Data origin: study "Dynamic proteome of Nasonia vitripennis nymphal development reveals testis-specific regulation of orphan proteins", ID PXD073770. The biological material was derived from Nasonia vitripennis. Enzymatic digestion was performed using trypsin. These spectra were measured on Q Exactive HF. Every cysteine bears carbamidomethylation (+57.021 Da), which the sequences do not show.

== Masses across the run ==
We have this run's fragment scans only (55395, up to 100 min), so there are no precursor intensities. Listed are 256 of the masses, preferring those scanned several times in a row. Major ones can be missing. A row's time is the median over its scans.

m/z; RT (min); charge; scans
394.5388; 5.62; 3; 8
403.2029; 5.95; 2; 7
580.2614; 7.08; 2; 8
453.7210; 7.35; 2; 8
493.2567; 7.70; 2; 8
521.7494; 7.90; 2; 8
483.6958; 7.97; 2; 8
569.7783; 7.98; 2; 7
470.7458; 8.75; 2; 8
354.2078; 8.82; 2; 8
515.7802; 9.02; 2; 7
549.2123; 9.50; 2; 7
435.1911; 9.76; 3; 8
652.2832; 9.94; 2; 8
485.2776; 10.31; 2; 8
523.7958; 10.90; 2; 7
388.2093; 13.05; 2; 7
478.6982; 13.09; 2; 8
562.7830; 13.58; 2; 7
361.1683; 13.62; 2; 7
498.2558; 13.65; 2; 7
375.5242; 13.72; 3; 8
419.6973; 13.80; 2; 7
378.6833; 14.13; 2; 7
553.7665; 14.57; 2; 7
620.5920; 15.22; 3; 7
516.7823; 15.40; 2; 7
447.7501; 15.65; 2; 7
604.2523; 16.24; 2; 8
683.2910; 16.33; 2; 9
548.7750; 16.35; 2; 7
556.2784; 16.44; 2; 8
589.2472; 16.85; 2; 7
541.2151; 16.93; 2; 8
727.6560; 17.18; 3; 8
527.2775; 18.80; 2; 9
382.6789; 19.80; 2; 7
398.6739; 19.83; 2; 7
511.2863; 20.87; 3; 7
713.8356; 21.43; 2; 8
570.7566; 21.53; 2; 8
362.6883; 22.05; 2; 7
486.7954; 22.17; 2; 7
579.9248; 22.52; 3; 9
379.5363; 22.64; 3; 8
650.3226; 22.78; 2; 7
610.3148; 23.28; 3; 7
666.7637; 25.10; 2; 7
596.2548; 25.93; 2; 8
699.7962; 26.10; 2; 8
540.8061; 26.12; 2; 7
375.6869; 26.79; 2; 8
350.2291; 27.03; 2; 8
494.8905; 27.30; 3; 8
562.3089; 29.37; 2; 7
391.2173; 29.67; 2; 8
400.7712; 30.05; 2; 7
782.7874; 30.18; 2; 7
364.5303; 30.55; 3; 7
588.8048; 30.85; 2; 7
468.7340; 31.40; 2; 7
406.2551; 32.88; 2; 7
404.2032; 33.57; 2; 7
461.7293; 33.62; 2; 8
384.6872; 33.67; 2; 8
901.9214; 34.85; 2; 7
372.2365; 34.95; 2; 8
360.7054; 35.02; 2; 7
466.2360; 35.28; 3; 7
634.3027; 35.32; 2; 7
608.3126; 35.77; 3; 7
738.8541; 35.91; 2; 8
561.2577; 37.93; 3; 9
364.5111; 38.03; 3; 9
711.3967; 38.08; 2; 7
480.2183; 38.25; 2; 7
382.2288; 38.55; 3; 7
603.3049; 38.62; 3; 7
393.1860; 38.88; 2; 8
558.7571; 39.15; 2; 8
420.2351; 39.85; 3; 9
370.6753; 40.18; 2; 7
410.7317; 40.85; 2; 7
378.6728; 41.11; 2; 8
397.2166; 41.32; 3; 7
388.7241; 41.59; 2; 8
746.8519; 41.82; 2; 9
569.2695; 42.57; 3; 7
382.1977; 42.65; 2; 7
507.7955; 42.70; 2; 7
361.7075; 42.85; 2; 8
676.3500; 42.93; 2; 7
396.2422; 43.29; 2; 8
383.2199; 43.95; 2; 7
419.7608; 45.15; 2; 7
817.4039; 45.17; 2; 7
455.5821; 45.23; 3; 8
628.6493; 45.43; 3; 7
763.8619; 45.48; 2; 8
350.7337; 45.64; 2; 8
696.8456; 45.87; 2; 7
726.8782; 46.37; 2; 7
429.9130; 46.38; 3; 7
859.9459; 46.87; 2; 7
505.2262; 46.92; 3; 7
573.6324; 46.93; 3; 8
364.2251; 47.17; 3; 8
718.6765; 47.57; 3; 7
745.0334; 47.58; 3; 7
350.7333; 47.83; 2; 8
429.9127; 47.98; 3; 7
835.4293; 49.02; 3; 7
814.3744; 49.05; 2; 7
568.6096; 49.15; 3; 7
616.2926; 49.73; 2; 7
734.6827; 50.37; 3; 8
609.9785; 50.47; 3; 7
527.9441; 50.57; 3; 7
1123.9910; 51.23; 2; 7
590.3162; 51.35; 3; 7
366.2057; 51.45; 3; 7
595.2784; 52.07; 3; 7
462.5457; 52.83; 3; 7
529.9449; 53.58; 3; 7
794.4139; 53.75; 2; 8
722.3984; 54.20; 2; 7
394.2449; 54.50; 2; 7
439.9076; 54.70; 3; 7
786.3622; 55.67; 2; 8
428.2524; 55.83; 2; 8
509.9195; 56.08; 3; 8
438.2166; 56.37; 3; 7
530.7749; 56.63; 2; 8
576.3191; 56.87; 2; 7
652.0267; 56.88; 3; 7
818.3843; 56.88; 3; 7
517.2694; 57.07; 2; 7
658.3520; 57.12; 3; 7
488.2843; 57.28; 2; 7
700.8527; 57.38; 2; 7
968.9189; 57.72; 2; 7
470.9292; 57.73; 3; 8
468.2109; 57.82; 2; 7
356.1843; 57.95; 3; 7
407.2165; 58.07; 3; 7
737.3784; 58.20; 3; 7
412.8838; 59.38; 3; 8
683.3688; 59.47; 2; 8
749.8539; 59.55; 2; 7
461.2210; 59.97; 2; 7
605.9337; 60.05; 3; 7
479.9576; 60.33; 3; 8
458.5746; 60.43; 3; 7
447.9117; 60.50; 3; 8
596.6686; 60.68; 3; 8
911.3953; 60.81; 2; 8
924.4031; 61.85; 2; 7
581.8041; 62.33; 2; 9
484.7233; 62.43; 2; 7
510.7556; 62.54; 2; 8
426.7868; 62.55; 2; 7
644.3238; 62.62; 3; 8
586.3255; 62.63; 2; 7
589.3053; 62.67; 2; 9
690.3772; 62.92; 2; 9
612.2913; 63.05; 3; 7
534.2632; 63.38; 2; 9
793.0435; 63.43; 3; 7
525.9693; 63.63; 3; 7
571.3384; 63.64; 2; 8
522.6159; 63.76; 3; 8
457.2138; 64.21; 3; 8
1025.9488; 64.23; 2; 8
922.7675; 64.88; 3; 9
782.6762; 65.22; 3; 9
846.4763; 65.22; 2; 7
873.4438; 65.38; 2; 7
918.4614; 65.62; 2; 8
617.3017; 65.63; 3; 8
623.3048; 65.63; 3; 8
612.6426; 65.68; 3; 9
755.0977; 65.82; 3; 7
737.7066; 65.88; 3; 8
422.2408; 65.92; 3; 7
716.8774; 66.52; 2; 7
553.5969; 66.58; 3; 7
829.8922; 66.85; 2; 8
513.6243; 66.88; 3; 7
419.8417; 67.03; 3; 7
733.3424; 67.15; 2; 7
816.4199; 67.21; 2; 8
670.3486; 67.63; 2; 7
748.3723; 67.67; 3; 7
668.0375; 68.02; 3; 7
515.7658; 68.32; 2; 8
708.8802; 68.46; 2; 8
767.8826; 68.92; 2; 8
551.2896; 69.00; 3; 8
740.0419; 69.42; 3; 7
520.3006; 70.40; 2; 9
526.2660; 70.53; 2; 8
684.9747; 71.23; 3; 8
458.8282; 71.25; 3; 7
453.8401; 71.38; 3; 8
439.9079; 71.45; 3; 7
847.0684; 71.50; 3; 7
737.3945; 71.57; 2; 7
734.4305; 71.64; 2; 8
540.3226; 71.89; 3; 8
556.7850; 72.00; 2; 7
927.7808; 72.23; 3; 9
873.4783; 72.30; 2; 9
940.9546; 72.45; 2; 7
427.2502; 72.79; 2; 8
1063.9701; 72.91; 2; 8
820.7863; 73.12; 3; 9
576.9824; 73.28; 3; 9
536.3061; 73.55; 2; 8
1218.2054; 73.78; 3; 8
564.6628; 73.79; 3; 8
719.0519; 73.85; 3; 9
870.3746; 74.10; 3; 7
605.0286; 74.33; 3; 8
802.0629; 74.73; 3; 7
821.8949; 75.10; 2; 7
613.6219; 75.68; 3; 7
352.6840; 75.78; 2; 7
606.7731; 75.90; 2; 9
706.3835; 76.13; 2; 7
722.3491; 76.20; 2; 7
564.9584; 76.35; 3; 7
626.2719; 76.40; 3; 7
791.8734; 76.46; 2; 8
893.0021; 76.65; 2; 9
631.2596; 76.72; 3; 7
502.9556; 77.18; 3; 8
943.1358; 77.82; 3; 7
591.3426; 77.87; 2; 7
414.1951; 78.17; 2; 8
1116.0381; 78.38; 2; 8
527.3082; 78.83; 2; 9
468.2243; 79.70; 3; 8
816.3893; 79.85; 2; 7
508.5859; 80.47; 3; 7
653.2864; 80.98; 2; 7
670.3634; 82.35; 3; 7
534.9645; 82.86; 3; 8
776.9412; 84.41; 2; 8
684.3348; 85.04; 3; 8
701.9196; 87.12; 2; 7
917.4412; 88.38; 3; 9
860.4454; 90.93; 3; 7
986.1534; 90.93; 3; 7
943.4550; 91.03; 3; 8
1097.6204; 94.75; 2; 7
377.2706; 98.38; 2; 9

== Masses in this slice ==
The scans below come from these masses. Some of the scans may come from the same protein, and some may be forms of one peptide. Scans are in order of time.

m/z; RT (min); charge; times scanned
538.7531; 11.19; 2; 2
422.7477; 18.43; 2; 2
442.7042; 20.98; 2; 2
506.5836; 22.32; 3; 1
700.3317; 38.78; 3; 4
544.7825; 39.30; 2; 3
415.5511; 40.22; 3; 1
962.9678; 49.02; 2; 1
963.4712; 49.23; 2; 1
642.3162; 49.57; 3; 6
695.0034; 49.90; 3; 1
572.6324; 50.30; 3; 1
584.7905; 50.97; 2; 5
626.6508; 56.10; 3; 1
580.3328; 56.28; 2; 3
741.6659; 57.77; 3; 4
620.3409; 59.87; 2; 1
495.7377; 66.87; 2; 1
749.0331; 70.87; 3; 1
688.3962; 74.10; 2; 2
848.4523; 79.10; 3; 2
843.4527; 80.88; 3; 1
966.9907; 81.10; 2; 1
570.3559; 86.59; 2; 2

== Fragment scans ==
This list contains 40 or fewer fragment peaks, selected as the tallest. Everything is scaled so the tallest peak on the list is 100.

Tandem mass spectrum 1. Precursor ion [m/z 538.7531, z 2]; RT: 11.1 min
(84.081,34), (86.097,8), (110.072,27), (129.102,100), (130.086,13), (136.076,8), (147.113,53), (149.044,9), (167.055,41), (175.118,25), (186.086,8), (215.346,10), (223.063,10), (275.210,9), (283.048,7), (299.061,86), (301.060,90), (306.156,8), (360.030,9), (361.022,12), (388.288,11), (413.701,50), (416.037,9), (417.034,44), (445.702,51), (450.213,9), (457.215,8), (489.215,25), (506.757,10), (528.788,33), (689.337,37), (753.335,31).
Ion assignments: no assignments
Possible identities: no reliable match

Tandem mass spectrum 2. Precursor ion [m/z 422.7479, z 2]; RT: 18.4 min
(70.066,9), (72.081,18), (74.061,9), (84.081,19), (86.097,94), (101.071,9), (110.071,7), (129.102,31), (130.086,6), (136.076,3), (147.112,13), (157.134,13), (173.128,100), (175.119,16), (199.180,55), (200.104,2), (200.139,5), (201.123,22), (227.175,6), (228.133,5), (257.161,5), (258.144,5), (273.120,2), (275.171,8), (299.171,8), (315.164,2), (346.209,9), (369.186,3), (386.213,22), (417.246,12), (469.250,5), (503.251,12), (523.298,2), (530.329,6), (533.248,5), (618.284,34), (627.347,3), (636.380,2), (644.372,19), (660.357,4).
Ion assignments:
147.112: y_1
275.171: y_2
346.209: y_3
417.246: y_4
530.329: y_5
644.372: y_6
201.123: b_2
315.164: b_3
129.102: y_1-H2O
130.086: y_1-NH3
257.161: y_2-H2O
258.144: y_2-NH3
627.347: y_6-NH3
74.061: a_1
173.128: a_2
200.104: internal-AQ
200.139: internal-NL-CO
228.133: internal-NL
299.171: internal-NLA
72.081: imm. V
84.081: imm. K-NH3
86.097: imm. L/I
101.071: imm. Q
Possible identities:
1. TVNLAAQK (0.99)
From: alpha-glucosidase (A0A7M6URF2)

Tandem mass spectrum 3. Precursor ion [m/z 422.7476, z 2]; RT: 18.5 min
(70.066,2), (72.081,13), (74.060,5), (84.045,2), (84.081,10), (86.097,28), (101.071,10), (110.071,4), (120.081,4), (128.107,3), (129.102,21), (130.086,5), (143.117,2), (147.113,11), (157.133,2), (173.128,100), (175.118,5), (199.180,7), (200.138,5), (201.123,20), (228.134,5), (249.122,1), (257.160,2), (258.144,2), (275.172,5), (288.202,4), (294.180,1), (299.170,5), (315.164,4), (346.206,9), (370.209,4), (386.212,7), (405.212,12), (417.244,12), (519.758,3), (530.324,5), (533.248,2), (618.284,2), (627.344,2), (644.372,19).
The same precursor as scan 2 and at about the same time. The peaks in common include that scan's b_2, b_3, y_1, y_2, y_3, y_4, y_5 and y_6.
Ion assignments:
147.113: y_1
275.172: y_2
346.206: y_3
417.244: y_4
530.324: y_5
644.372: y_6
201.123: b_2
315.164: b_3
129.102: y_1-H2O
130.086: y_1-NH3
257.160: y_2-H2O
258.144: y_2-NH3
627.344: y_6-NH3
74.060: a_1
173.128: a_2
200.138: internal-NL-CO
228.134: internal-NL
299.170: internal-NLA
370.209: internal-NLAA
72.081: imm. V
84.045: imm. Q-NH3
84.081: imm. K-NH3
86.097: imm. L/I
101.071: imm. Q
Possible identities:
1. TVNLAAQK (0.99)
From: alpha-glucosidase (A0A7M6URF2)

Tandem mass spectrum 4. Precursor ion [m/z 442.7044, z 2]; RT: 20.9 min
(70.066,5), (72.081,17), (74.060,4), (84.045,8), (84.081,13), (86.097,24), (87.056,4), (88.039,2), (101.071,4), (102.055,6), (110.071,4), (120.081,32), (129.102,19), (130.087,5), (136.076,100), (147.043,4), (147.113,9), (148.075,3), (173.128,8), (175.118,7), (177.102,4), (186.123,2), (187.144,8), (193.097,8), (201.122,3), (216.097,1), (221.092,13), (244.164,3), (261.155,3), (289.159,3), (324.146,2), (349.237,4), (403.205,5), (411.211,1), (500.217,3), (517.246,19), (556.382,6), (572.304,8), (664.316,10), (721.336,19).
Ion assignments:
175.118: y_1
289.159: y_2
403.205: y_3
517.246: y_4
664.316: y_5
721.336: y_6
221.092: b_2
500.217: y_4-NH3
324.146: y_5-NH3++
193.097: a_2
87.056: imm. N
120.081: imm. F
136.076: imm. Y
Possible identities:
1. YGFNNNR (0.99)
From: alpha-glucosidase (A0A7M6URF2)

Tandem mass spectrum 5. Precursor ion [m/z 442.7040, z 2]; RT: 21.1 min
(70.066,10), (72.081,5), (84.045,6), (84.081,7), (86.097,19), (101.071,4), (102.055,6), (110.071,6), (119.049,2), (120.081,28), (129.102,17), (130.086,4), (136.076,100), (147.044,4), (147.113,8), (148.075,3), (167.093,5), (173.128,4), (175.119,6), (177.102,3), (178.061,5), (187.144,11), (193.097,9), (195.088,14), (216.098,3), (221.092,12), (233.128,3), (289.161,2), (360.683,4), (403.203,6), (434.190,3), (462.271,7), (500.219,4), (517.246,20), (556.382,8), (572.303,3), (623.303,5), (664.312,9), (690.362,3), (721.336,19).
Same precursor as scan 4 and at about the same time. Recurring here: that scan's b_2, y_1, y_2, y_3, y_4, y_5 and y_6.
Ion assignments:
175.119: y_1
289.161: y_2
403.203: y_3
517.246: y_4
664.312: y_5
721.336: y_6
221.092: b_2
500.219: y_4-NH3
193.097: a_2
434.190: parent-NH3++
120.081: imm. F
136.076: imm. Y
Possible identities:
1. YGFNNNR (0.99)
From: alpha-glucosidase (A0A7M6URF2)

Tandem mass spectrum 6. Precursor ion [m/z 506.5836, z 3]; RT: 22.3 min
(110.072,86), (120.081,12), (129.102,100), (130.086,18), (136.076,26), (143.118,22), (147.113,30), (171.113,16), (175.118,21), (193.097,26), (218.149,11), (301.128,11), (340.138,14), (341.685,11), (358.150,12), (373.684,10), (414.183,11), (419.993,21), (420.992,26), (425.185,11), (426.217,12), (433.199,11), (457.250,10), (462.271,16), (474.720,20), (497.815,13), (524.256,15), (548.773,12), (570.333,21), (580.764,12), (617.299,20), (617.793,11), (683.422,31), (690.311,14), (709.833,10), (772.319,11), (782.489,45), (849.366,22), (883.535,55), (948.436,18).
Ion assignments:
175.118: y_1
426.217: y_3
849.366: y_7
425.185: y_7++
948.436: y_8
474.720: y_8++
524.256: y_9++
617.299: y_10++
709.833: y_12++
171.113: b_2
143.118: a_2
110.072: imm. H
Possible identities:
1. VANWVVGNHDNHR (0.99)
From: alpha-glucosidase (A0A7M6URF2)

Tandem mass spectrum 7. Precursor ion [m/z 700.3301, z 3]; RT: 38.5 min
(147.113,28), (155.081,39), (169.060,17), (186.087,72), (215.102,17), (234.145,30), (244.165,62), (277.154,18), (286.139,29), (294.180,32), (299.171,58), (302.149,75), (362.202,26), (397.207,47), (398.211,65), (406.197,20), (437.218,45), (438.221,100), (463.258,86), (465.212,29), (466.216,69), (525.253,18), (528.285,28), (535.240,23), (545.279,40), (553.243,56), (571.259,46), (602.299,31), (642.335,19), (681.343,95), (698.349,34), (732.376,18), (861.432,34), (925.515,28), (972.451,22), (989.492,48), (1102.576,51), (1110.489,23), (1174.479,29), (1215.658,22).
Ion assignments:
147.113: y_1
244.165: y_2
925.515: y_8
463.258: y_8++
215.102: b_2
286.139: b_3
1174.479: b_10
1110.489: b_10-CH4SO
Possible identities:
1. VDAVNHM[+15.9949]FEDPALRDEPK (0.90)
From: alpha-glucosidase (A0A7M6URF2)

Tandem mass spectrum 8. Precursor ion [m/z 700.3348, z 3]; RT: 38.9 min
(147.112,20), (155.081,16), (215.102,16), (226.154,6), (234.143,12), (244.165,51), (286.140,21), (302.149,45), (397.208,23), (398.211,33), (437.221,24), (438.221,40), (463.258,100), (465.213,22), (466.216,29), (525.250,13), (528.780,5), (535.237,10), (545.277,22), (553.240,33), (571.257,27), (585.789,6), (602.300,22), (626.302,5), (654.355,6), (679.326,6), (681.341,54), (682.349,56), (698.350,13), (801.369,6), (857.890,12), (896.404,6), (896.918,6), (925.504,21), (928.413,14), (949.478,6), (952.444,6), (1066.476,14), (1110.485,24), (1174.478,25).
The same precursor as scan 7 and at about the same time. The peaks in common include scan 7's b_2, b_3, b_10, y_1, y_2, y_8 and y_8++.
Ion assignments:
147.112: y_1
244.165: y_2
925.504: y_8
463.258: y_8++
857.890: y_14++
215.102: b_2
286.140: b_3
1174.478: b_10
928.413: b_16++
226.154: y_2-H2O
1110.485: b_10-CH4SO
397.208: internal-DPAL
682.349: internal-PALRDE
Possible identities:
1. VDAVNHM[+15.9949]FEDPALRDEPK (0.90)
From: alpha-glucosidase (A0A7M6URF2)

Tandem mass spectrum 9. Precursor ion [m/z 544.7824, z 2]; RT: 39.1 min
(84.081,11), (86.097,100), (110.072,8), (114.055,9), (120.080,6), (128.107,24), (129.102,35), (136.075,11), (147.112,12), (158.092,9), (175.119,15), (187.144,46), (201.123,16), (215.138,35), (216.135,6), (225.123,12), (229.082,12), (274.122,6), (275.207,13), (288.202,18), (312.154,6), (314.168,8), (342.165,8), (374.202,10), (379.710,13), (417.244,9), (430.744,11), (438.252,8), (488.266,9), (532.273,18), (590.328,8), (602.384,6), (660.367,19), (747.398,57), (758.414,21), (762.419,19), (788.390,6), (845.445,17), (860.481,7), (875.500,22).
Ion assignments:
175.119: y_1
288.202: y_2
417.244: y_3
532.273: y_4
660.367: y_5
747.398: y_6
374.202: y_6++
860.481: y_7
430.744: y_7++
114.055: b_1
229.082: b_2
342.165: b_3
158.092: y_1-NH3
314.168: a_3
201.123: internal-IS
216.135: internal-SK
84.081: imm. K-NH3
86.097: imm. L/I
Possible identities:
1. [+42.0106]-ADISKDELR (0.99)
From: Upstream activation factor subunit spp27 (A0A7M7GD48)

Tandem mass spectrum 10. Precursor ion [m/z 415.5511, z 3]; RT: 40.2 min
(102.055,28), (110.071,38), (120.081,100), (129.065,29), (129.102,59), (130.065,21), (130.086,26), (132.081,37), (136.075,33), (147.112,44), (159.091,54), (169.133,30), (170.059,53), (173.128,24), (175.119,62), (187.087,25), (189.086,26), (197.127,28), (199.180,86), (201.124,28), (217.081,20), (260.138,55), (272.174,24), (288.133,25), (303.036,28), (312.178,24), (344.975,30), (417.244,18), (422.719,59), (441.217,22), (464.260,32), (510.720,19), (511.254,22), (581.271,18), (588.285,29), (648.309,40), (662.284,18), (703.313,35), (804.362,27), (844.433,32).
Ion assignments:
147.112: y_1
511.254: y_4
648.309: y_5
844.433: y_7
422.719: y_7++
288.133: b_2
129.102: y_1-H2O
130.086: y_1-NH3
260.138: a_2
110.071: imm. H
136.075: imm. Y
159.091: imm. W
Possible identities:
1. TWLPVHSNYK (0.99)
From: alpha-glucosidase (A0A7M6URF2)
Further peaks fit a co-eluting peptide: LIDTTDFEHR (3+, m/z 416.21): y_1 175.119, y_2 312.178, y_3 441.217, y_4 588.285, y_5 703.313, y_6 804.362

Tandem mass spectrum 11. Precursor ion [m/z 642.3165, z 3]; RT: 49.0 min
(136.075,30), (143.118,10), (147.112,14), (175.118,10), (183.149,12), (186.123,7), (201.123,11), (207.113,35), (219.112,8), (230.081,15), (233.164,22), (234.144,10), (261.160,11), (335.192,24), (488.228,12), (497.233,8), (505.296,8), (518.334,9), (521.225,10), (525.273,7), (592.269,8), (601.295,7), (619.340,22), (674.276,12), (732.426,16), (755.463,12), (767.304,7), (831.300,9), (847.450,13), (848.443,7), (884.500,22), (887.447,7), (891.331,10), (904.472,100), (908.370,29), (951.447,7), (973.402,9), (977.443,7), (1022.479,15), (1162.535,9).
Ion assignments:
147.112: y_1
234.144: y_2
335.192: y_3
505.296: y_5
619.340: y_6
732.426: y_7
847.450: y_8
904.472: y_9
908.370: b_9
887.447: y_9-NH3
207.113: a_2
Possible identities:
1. SFKDSNGDGIGDLNGITSK (0.99)
From: alpha-glucosidase (A0A7M6URF2)

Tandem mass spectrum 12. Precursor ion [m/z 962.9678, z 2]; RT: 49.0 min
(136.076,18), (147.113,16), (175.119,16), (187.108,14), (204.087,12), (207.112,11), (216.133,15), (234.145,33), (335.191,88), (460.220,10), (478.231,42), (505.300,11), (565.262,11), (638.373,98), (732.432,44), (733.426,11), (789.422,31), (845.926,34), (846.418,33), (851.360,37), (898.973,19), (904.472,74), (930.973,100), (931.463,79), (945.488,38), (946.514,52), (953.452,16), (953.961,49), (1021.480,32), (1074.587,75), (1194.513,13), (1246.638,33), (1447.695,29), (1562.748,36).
Same neutral mass as scan 11, at another charge and at about the same time. The peaks in common include scan 11's y_1, y_2, y_3, y_5, y_7 and y_9.
Ion assignments:
147.113: y_1
234.145: y_2
335.191: y_3
505.300: y_5
732.432: y_7
904.472: y_9
1074.587: y_11
1246.638: y_13
1447.695: y_15
1562.748: y_16
845.926: y_17++
478.231: b_4
565.262: b_5
851.360: b_8
216.133: y_2-H2O
460.220: b_4-H2O
207.112: a_2
953.961: parent-H2O++
Possible identities:
1. SFKDSNGDGIGDLNGITSK (0.99)
From: alpha-glucosidase (A0A7M6URF2)

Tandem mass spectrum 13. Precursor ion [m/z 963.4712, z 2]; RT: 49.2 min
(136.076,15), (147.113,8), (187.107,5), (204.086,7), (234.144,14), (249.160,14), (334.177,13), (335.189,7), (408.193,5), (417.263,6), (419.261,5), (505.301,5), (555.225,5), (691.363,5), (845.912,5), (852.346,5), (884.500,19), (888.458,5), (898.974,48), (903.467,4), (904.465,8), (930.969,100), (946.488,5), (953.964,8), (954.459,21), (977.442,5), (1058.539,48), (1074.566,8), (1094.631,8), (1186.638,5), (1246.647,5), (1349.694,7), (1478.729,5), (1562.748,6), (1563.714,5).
Ion assignments:
147.113: y_1
234.144: y_2
335.189: y_3
505.301: y_5
904.465: y_9
1074.566: y_11
1246.647: y_13
1562.748: y_16
845.912: y_17++
953.964: parent-H2O++
954.459: parent-NH3++
Possible identities:
1. SFKDSNGDGIGDLNGITSK via the M+1 peak (0.95)
From: alpha-glucosidase (A0A7M6URF2)

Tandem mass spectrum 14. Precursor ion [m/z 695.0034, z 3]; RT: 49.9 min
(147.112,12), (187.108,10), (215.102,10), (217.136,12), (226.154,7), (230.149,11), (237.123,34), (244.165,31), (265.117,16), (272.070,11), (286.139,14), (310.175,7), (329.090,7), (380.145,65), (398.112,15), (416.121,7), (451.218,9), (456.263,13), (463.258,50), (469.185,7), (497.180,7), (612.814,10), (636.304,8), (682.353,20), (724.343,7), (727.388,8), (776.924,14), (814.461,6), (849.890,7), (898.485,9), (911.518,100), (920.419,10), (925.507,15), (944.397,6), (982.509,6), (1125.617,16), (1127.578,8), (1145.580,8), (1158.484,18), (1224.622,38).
Compared with scan 7, this peptide measures about 15.98 Da lighter. The peaks in common include that scan's b_2, b_3, y_1, y_2, y_8 and y_8++. Shifted by that mass: that scan's b_10 to 1158.484.
Ion assignments:
147.112: y_1
244.165: y_2
187.108: y_3++
925.507: y_8
463.258: y_8++
724.343: y_12++
849.890: y_14++
215.102: b_2
286.139: b_3
636.304: b_6
1158.484: b_10
920.419: b_16++
226.154: y_2-H2O
682.353: internal-PALRDE
Possible identities:
1. VDAVNHMFEDPALRDEPK (0.90)
From: alpha-glucosidase (A0A7M6URF2)

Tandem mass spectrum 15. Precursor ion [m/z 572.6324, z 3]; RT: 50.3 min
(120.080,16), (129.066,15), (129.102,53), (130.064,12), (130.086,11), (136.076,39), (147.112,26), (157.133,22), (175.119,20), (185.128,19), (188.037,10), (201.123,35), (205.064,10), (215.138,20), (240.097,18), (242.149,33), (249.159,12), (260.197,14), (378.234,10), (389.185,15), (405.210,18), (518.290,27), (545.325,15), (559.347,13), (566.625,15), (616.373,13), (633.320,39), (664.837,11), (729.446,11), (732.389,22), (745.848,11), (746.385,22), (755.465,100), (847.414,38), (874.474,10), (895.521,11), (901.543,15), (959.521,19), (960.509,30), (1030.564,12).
Ion assignments:
175.119: y_1
405.210: y_3
518.290: y_4
633.320: y_5
732.389: y_6
847.414: y_7
664.837: y_11-H2O++
240.097: b_2-NH3
566.625: parent-H2O+++
Possible identities:
1. QQIEEKLDVDLTER (0.99)
From: Upstream activation factor subunit spp27 (A0A7M7GD48)
Further peaks fit a co-eluting peptide: LAGM[+15.9949]PVLGEIK (2+, m/z 572.33): y_1 147.112, b_2 185.128, b_3 242.149, y_2 260.197, b_4 389.185, y_5 559.347, y_7 755.465, y_9 959.521, y_10 1030.564

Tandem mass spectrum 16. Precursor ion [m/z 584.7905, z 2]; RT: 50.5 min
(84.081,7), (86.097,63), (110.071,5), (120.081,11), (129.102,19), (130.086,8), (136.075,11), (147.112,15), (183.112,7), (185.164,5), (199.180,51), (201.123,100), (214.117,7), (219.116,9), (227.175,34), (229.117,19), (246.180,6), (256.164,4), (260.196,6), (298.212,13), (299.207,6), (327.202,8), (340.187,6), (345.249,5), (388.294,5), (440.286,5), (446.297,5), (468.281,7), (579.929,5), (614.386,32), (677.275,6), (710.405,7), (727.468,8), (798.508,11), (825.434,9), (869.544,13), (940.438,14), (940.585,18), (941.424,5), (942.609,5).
Ion assignments:
147.112: y_1
246.180: y_2
345.249: y_3
446.297: y_4
710.405: y_6
825.434: y_7
229.117: b_2
129.102: y_1-H2O
130.086: y_1-NH3
201.123: a_2
84.081: imm. K-NH3
86.097: imm. L/I
136.075: imm. Y
Possible identities:
1. DLDDTYTVVK (0.99)
From: alpha-glucosidase (A0A7M6URF2)
Further peaks fit a co-eluting peptide: LLAAAIPELKK (2+, m/z 583.88): b_2 227.175, b_3 298.212, b_5 440.286, y_5 614.386, y_6 727.468, y_7 798.508, y_8 869.544, y_9 940.585

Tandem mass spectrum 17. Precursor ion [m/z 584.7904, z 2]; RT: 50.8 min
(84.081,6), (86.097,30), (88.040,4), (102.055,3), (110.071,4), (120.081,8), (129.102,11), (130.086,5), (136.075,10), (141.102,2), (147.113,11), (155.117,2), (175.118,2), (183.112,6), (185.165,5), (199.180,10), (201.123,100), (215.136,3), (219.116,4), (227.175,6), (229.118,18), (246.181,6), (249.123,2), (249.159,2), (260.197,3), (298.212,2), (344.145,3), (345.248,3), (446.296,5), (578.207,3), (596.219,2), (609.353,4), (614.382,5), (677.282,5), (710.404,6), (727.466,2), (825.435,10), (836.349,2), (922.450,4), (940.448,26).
Same precursor as scan 16 and at about the same time. Shared peaks include scan 16's b_2, y_1, y_2, y_3, y_4, y_6 and y_7.
Ion assignments:
147.113: y_1
246.181: y_2
345.248: y_3
446.296: y_4
609.353: y_5
710.404: y_6
825.435: y_7
940.448: y_8
229.118: b_2
344.145: b_3
129.102: y_1-H2O
130.086: y_1-NH3
922.450: y_8-H2O
88.040: a_1
201.123: a_2
84.081: imm. K-NH3
86.097: imm. L/I
136.075: imm. Y
Possible identities:
1. DLDDTYTVVK (0.99)
From: alpha-glucosidase (A0A7M6URF2)

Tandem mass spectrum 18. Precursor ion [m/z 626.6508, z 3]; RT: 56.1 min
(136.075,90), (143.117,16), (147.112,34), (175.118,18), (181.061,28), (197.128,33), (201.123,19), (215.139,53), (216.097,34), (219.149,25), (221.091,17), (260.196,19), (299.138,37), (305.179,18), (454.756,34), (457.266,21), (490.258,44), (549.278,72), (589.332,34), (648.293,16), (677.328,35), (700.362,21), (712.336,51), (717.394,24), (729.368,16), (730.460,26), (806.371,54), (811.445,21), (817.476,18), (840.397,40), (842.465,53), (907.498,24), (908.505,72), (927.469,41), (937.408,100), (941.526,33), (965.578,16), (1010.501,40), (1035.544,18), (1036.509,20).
Ion assignments:
147.112: y_1
677.328: y_5
806.371: y_6
937.408: y_7
729.368: b_6
842.465: b_7
941.526: b_8
Possible identities:
1. KKEIDDLVMECLQEK (0.90)
From: Upstream activation factor subunit spp27 (A0A7M7GD48)
Further peaks fit a co-eluting peptide: ELGLQYPGGYR (2+, m/z 626.82): y_1 175.118, y_5 549.278, y_6 712.336, y_7 840.397, y_9 1010.501

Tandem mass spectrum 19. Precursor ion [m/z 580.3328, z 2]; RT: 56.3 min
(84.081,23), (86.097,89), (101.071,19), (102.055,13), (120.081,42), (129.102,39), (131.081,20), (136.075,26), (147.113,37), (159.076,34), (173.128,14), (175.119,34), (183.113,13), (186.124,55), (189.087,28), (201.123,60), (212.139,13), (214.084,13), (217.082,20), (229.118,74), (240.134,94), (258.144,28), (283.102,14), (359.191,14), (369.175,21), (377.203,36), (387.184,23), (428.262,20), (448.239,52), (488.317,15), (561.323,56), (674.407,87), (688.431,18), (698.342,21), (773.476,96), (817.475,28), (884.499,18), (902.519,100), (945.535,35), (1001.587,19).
Ion assignments:
147.113: y_1
377.203: y_3
448.239: y_4
561.323: y_5
674.407: y_6
773.476: y_7
902.519: y_8
1001.587: y_9
159.076: b_2
258.144: b_3
387.184: b_4
884.499: b_9
129.102: y_1-H2O
359.191: y_3-H2O
240.134: b_3-H2O
369.175: b_4-H2O
131.081: a_2
173.128: internal-TV-CO
183.113: internal-TV-H2O
201.123: internal-TV
229.118: internal-VE
84.081: imm. K-NH3
86.097: imm. L/I
102.055: imm. E
Possible identities:
1. GTVEVLLATEK (0.99)
From: alpha-glucosidase (A0A7M6URF2)

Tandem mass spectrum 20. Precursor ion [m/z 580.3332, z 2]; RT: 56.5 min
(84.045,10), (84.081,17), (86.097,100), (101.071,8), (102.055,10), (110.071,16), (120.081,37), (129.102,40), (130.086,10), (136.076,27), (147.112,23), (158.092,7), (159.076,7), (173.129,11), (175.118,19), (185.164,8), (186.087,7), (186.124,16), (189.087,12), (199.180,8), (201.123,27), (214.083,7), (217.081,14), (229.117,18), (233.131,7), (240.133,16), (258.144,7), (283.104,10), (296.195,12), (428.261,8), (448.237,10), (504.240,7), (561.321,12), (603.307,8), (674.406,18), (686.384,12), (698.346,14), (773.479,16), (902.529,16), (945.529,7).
Same precursor as scan 19 and at about the same time. The peaks in common include scan 19's b_2, b_3, y_1, y_4, y_5, y_6 and y_7.
Ion assignments:
147.112: y_1
448.237: y_4
561.321: y_5
674.406: y_6
773.479: y_7
159.076: b_2
258.144: b_3
129.102: y_1-H2O
130.086: y_1-NH3
240.133: b_3-H2O
84.045: imm. E-H2O
84.081: imm. K-NH3
86.097: imm. L/I
102.055: imm. E
Possible identities:
1. GTVEVLLATEK (0.99)
From: alpha-glucosidase (A0A7M6URF2)

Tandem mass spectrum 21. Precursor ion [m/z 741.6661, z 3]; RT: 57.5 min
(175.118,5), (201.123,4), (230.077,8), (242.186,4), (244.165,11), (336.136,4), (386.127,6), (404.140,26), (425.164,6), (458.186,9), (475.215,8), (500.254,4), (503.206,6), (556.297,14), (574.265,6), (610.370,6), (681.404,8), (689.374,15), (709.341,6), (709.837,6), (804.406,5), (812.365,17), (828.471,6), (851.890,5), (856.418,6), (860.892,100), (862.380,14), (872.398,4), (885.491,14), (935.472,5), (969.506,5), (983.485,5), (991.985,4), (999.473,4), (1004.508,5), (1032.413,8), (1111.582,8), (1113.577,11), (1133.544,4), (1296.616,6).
Ion assignments:
175.118: y_1
689.374: y_5
804.406: y_6
1004.508: y_8
1133.544: y_9
1296.616: y_10
812.365: y_13++
860.892: y_14++
404.140: b_4
503.206: b_5
851.890: y_14-H2O++
386.127: b_4-H2O
475.215: a_5
201.123: internal-SL
230.077: internal-ND
425.164: internal-PPDD
Possible identities:
1. SSNDVPPDDYESLDHIYTR (0.99)
From: alpha-glucosidase (A0A7M6URF2)
Further peaks fit a co-eluting peptide: LKDIDKDIGDPEGFAAALHAK (3+, m/z 742.06): b_2 242.186, y_7 681.404, y_8 828.471, y_9 885.491, y_11 1111.582, b_10 1113.577

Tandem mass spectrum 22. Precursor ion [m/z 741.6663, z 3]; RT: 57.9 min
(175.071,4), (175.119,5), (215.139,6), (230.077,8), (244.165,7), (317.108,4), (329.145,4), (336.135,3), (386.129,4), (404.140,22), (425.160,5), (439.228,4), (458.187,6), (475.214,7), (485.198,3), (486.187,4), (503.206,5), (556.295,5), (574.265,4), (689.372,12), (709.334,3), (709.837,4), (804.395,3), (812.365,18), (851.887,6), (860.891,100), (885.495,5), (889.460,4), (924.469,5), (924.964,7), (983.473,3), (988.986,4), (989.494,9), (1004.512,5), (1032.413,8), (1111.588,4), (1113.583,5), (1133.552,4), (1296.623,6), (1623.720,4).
The same precursor as scan 21 and at about the same time. Shared peaks include that scan's y_1, y_5, y_6, y_8, y_9, y_10, y_13++ and y_14++.
Ion assignments:
175.119: y_1
439.228: y_3
689.372: y_5
804.395: y_6
1004.512: y_8
1133.552: y_9
1296.623: y_10
1623.720: y_13
812.365: y_13++
860.891: y_14++
175.071: b_2
404.140: b_4
503.206: b_5
851.887: y_14-H2O++
386.129: b_4-H2O
485.198: b_5-H2O
486.187: b_5-NH3
475.214: a_5
230.077: internal-ND
317.108: internal-SND
329.145: internal-NDV
Possible identities:
1. SSNDVPPDDYESLDHIYTR (0.99)
From: alpha-glucosidase (A0A7M6URF2)

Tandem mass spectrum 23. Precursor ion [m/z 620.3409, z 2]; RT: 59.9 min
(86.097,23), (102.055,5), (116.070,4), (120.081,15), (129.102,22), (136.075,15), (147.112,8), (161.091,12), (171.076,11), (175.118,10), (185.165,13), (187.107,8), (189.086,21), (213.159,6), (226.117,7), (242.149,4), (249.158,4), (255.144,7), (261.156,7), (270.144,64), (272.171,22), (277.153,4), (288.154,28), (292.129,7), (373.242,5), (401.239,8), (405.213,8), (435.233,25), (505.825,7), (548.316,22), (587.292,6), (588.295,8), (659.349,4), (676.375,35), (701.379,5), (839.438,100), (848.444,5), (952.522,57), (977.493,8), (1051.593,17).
Ion assignments:
175.118: y_1
272.171: y_2
435.233: y_3
548.316: y_4
676.375: y_5
839.438: y_6
952.522: y_7
1051.593: y_8
189.086: b_2
288.154: b_3
401.239: b_4
255.144: y_2-NH3
659.349: y_5-NH3
171.076: b_2-H2O
270.144: b_3-H2O
161.091: a_2
373.242: a_4
185.165: internal-VI-CO
187.107: internal-SV
213.159: internal-VI
242.149: internal-QI
249.158: internal-IY-CO
277.153: internal-IY
292.129: internal-YQ
405.213: internal-IYQ
86.097: imm. L/I
136.075: imm. Y
Possible identities:
1. TSVIYQIYPR (0.99)
From: alpha-glucosidase (A0A7M6URF2)

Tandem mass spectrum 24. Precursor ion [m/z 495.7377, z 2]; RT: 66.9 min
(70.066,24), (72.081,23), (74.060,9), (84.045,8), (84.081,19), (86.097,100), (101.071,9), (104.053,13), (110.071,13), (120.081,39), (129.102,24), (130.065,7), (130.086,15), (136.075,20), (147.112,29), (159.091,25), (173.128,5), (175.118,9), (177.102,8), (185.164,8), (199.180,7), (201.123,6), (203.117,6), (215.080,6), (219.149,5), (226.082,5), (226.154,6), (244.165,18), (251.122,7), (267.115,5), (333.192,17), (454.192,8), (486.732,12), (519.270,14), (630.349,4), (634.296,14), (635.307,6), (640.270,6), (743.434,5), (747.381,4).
Ion assignments:
147.112: y_1
333.192: y_2
519.270: y_3
634.296: y_4
747.381: y_5
129.102: y_1-H2O
130.086: y_1-NH3
226.082: b_2-H2O
454.192: b_4-H2O
640.270: b_5-H2O
101.071: a_1
486.732: parent-H2O++
84.045: imm. Q-NH3
84.081: imm. K-NH3
86.097: imm. L/I
159.091: imm. W
Possible identities:
1. QDLDWWK (0.99)
From: alpha-glucosidase (A0A7M6URF2)

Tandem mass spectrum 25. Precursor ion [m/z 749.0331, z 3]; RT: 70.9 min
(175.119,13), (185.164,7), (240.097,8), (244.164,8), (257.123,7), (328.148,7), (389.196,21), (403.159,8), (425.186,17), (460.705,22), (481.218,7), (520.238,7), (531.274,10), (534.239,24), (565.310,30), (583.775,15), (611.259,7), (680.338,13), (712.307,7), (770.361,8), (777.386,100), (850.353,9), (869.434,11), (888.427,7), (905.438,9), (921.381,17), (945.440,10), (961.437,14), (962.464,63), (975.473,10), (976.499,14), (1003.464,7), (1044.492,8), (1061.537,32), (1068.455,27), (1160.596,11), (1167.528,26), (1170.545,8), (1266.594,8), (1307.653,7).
Ion assignments:
175.119: y_1
565.310: y_4
680.338: y_5
777.386: y_6
389.196: y_6++
905.438: y_7
962.464: y_8
1061.537: y_9
531.274: y_9++
1160.596: y_10
1307.653: y_11
257.123: b_2
888.427: y_7-NH3
945.440: y_8-NH3
1044.492: y_9-NH3
240.097: b_2-NH3
403.159: b_3-NH3
712.307: b_5-H2O
850.353: b_6-NH3
425.186: b_6-H2O++
921.381: b_7-NH3
460.705: b_7-H2O++
1068.455: b_8-NH3
534.239: b_8-H2O++
1167.528: b_9-NH3
583.775: b_9-H2O++
1266.594: b_10-NH3
611.259: internal-YFYH
Possible identities:
1. QQYFYHAFVVGQPDLNYR (0.99)
From: alpha-glucosidase (A0A7M6URF2)

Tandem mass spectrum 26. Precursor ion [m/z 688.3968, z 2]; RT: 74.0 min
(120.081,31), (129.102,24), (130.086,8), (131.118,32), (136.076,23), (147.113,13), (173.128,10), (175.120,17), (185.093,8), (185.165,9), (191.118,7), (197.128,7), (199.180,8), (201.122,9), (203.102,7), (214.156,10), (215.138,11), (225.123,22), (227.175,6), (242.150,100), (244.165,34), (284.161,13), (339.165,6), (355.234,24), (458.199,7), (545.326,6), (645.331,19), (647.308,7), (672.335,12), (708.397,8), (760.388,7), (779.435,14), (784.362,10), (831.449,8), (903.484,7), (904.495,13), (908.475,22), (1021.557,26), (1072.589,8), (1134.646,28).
Ion assignments:
147.113: y_1
244.165: y_2
545.326: y_5
708.397: y_6
779.435: y_7
908.475: y_8
1021.557: y_9
1134.646: y_10
242.150: b_2
355.234: b_3
129.102: y_1-H2O
130.086: y_1-NH3
225.123: b_2-NH3
214.156: a_2
173.128: internal-SI-CO
199.180: internal-IL-CO
201.122: internal-SI
227.175: internal-IL
136.076: imm. Y
Possible identities:
1. LQILEAYTSIPK (0.99)
From: alpha-glucosidase (A0A7M6URF2)

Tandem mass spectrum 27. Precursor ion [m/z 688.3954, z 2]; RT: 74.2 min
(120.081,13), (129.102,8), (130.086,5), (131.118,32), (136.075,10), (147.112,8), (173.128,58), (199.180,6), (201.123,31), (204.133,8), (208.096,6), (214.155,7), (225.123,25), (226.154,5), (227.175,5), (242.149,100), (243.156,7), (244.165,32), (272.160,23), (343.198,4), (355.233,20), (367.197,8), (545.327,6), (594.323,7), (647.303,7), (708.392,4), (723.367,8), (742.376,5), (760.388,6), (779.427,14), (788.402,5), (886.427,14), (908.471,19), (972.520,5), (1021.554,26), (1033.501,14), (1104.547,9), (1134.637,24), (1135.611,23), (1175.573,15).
The same precursor as scan 26 and at about the same time. Shared peaks include that scan's y_1, y_2, y_5, y_6, y_7, y_8, y_9 and y_10.
Ion assignments:
147.112: y_1
244.165: y_2
545.327: y_5
708.392: y_6
779.427: y_7
908.471: y_8
1021.554: y_9
1134.637: y_10
242.149: b_2
355.233: b_3
129.102: y_1-H2O
130.086: y_1-NH3
226.154: y_2-H2O
225.123: b_2-NH3
214.155: a_2
199.180: internal-IL-CO
227.175: internal-IL
136.075: imm. Y
Possible identities:
1. LQILEAYTSIPK (0.99)
From: alpha-glucosidase (A0A7M6URF2)
Further peaks fit a co-eluting peptide: SIAAFYENLYGK (2+, m/z 688.35): b_2 201.123, y_2 204.133, b_3 272.160, b_4 343.198, y_3 367.197, y_5 594.323, y_6 723.367, y_7 886.427, y_8 1033.501, y_10 1175.573

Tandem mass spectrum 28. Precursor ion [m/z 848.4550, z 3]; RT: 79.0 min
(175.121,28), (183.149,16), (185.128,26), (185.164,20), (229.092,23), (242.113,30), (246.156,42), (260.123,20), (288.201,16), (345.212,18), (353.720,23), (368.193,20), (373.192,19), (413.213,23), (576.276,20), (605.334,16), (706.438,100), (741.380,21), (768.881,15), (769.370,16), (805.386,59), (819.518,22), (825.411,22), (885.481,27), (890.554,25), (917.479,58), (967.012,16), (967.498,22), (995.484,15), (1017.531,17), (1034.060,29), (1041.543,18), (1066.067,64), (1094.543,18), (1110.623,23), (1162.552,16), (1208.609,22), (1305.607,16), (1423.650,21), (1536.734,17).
Ion assignments:
175.121: y_1
246.156: y_2
805.386: y_7
1162.552: y_10
1423.650: y_12
1536.734: y_13
768.881: y_13++
825.411: y_14++
917.479: y_16++
967.012: y_17++
1017.531: y_18++
1066.067: y_19++
185.128: b_2
413.213: b_4
885.481: y_16-CH4SO++
1034.060: y_19-CH4SO++
229.092: internal-NN
Possible identities:
1. LANNPTVALLINFDNKPVTM[+15.9949]DAR (0.90)
From: alpha-glucosidase (A0A7M6URF2)

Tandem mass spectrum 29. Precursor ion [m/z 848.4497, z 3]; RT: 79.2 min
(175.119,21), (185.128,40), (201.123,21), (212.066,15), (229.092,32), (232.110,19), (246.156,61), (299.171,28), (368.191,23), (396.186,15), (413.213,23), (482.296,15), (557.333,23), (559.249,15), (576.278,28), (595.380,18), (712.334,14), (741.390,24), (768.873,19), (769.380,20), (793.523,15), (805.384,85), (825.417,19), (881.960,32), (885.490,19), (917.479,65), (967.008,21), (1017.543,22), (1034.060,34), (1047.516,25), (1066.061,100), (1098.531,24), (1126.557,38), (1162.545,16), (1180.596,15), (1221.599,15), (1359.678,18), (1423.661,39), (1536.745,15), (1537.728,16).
Same precursor as scan 28 and at about the same time. Recurring here: scan 28's y_12, y_13, y_13++, y_14++, y_16++, y_17++, y_18++ and y_19++.
Ion assignments:
175.119: y_1
246.156: y_2
805.384: y_7
1047.516: y_9
1162.545: y_10
1423.661: y_12
712.334: y_12++
1536.745: y_13
768.873: y_13++
825.417: y_14++
881.960: y_15++
917.479: y_16++
967.008: y_17++
1017.543: y_18++
1066.061: y_19++
185.128: b_2
299.171: b_3
413.213: b_4
741.390: y_7-CH4SO
1034.060: y_19-CH4SO++
396.186: b_4-NH3
201.123: internal-TV
229.092: internal-NN
482.296: internal-PTVAL
595.380: internal-PTVALL
769.380: y_13++ isotope
Possible identities:
1. LANNPTVALLINFDNKPVTM[+15.9949]DAR (0.99)
From: alpha-glucosidase (A0A7M6URF2)

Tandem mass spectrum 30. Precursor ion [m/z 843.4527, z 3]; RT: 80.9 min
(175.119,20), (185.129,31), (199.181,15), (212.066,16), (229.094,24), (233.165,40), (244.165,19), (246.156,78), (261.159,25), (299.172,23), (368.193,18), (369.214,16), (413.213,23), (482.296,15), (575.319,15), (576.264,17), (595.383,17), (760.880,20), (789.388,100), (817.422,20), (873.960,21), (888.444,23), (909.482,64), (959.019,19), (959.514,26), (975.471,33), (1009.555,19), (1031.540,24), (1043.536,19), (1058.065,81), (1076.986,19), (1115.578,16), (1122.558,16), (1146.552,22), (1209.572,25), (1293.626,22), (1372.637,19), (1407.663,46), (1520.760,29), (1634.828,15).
Ion assignments:
175.119: y_1
246.156: y_2
789.388: y_7
1031.540: y_9
1146.552: y_10
1293.626: y_11
1407.663: y_12
1520.760: y_13
760.880: y_13++
817.422: y_14++
873.960: y_15++
909.482: y_16++
959.019: y_17++
1058.065: y_19++
185.129: b_2
299.172: b_3
413.213: b_4
959.514: b_18-NH3++
229.094: internal-NN
369.214: internal-PTVA
482.296: internal-PTVAL
595.383: internal-PTVALL
Possible identities:
1. LANNPTVALLINFDNKPVTMDAR via the M+1 peak (0.98)
From: alpha-glucosidase (A0A7M6URF2)

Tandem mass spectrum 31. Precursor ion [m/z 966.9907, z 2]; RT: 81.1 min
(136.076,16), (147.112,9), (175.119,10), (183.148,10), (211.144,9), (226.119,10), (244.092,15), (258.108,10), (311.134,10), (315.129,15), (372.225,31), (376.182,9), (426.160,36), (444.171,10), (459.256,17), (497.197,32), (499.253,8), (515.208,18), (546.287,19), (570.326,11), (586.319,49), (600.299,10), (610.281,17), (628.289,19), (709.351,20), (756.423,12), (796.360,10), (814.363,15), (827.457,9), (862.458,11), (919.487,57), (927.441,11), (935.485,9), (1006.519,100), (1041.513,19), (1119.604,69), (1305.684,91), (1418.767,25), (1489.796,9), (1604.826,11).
Ion assignments:
147.112: y_1
372.225: y_3
459.256: y_4
546.287: y_5
709.351: y_6
919.487: y_8
1006.519: y_9
1119.604: y_10
1305.684: y_11
1418.767: y_12
1489.796: y_13
1604.826: y_14
258.108: b_3
444.171: b_5
515.208: b_6
628.289: b_7
814.363: b_8
311.134: b_4-H2O
426.160: b_5-H2O
497.197: b_6-H2O
610.281: b_7-H2O
796.360: b_8-H2O
600.299: a_7
183.148: internal-PI-CO
211.144: internal-PI
226.119: internal-PQ
244.092: internal-GAD
315.129: internal-AGAD
136.076: imm. Y
Possible identities:
1. EAGADALWLSPIYSSPQK (0.99)
From: alpha-glucosidase (A0A7M6URF2)

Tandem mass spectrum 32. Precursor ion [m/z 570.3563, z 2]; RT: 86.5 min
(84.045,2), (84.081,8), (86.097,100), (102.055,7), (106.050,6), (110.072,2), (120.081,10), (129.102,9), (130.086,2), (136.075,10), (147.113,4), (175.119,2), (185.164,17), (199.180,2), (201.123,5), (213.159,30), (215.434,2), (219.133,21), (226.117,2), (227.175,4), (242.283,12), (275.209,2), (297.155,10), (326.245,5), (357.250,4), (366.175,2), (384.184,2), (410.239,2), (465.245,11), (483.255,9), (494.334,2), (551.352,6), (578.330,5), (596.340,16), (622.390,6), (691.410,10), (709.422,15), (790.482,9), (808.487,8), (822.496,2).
Ion assignments:
106.050: y_1
219.133: y_2
213.159: b_2
326.245: b_3
551.352: b_6
622.390: b_7
709.422: b_8
808.487: b_9
201.123: y_2-H2O
691.410: b_8-H2O
790.482: b_9-H2O
185.164: a_2
199.180: internal-IL-CO
226.117: internal-PGA
227.175: internal-IL
297.155: internal-PGAA
384.184: internal-PGAAS
483.255: internal-PGAASV
86.097: imm. L/I
Possible identities:
1. LVLPGAASVILS (0.99)
From: alpha-glucosidase (A0A7M6URF2)

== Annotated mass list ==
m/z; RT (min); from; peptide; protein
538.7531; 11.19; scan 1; no label; -
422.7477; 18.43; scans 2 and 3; TVNLAAQK; alpha-glucosidase (A0A7M6URF2)
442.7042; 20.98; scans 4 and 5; YGFNNNR; alpha-glucosidase (A0A7M6URF2)
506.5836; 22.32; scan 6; VANWVVGNHDNHR; alpha-glucosidase (A0A7M6URF2)
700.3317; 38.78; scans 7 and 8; VDAVNHM[+15.9949]FEDPALRDEPK; alpha-glucosidase (A0A7M6URF2)
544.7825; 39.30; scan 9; [+42.0106]-ADISKDELR; Upstream activation factor subunit spp27 (A0A7M7GD48)
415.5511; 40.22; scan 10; TWLPVHSNYK; alpha-glucosidase (A0A7M6URF2)
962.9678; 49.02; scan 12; SFKDSNGDGIGDLNGITSK; alpha-glucosidase (A0A7M6URF2)
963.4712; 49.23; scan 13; SFKDSNGDGIGDLNGITSK via the M+1 peak; alpha-glucosidase (A0A7M6URF2)
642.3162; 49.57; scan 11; SFKDSNGDGIGDLNGITSK; alpha-glucosidase (A0A7M6URF2)
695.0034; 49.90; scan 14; VDAVNHMFEDPALRDEPK; alpha-glucosidase (A0A7M6URF2)
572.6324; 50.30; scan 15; QQIEEKLDVDLTER; Upstream activation factor subunit spp27 (A0A7M7GD48)
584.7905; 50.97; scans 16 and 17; DLDDTYTVVK; alpha-glucosidase (A0A7M6URF2)
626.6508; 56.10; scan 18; KKEIDDLVMECLQEK; Upstream activation factor subunit spp27 (A0A7M7GD48)
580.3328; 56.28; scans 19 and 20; GTVEVLLATEK; alpha-glucosidase (A0A7M6URF2)
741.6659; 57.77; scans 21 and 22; SSNDVPPDDYESLDHIYTR; alpha-glucosidase (A0A7M6URF2)
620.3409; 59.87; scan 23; TSVIYQIYPR; alpha-glucosidase (A0A7M6URF2)
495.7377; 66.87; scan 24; QDLDWWK; alpha-glucosidase (A0A7M6URF2)
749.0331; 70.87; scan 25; QQYFYHAFVVGQPDLNYR; alpha-glucosidase (A0A7M6URF2)
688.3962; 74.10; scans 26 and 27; LQILEAYTSIPK; alpha-glucosidase (A0A7M6URF2)
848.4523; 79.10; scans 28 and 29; LANNPTVALLINFDNKPVTM[+15.9949]DAR; alpha-glucosidase (A0A7M6URF2)
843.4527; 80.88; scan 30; LANNPTVALLINFDNKPVTMDAR via the M+1 peak; alpha-glucosidase (A0A7M6URF2)
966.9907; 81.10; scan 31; EAGADALWLSPIYSSPQK; alpha-glucosidase (A0A7M6URF2)
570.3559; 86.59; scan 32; LVLPGAASVILS; alpha-glucosidase (A0A7M6URF2)

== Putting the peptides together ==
- Scans 2, 3, 4, 5, 6, 7, 8, 10, 11, 12, 13, 14, 16, 17, 19, 20, 21, 22, 23, 24, 25, 26, 27, 28, 29, 30, 31 and 32: 16 peptides of alpha-glucosidase (A0A7M6URF2). These scans cover residues 38-73, 79-96, 197-214, 239-285, 304-315, 360-372, 377-383, 459-476, 501-511, 519-541 and 572-583 of its 583 residues.
- Scans 9, 15 and 18: 3 peptides of Upstream activation factor subunit spp27 (A0A7M7GD48). These scans cover residues 2-10 and 32-60 of its 265 residues.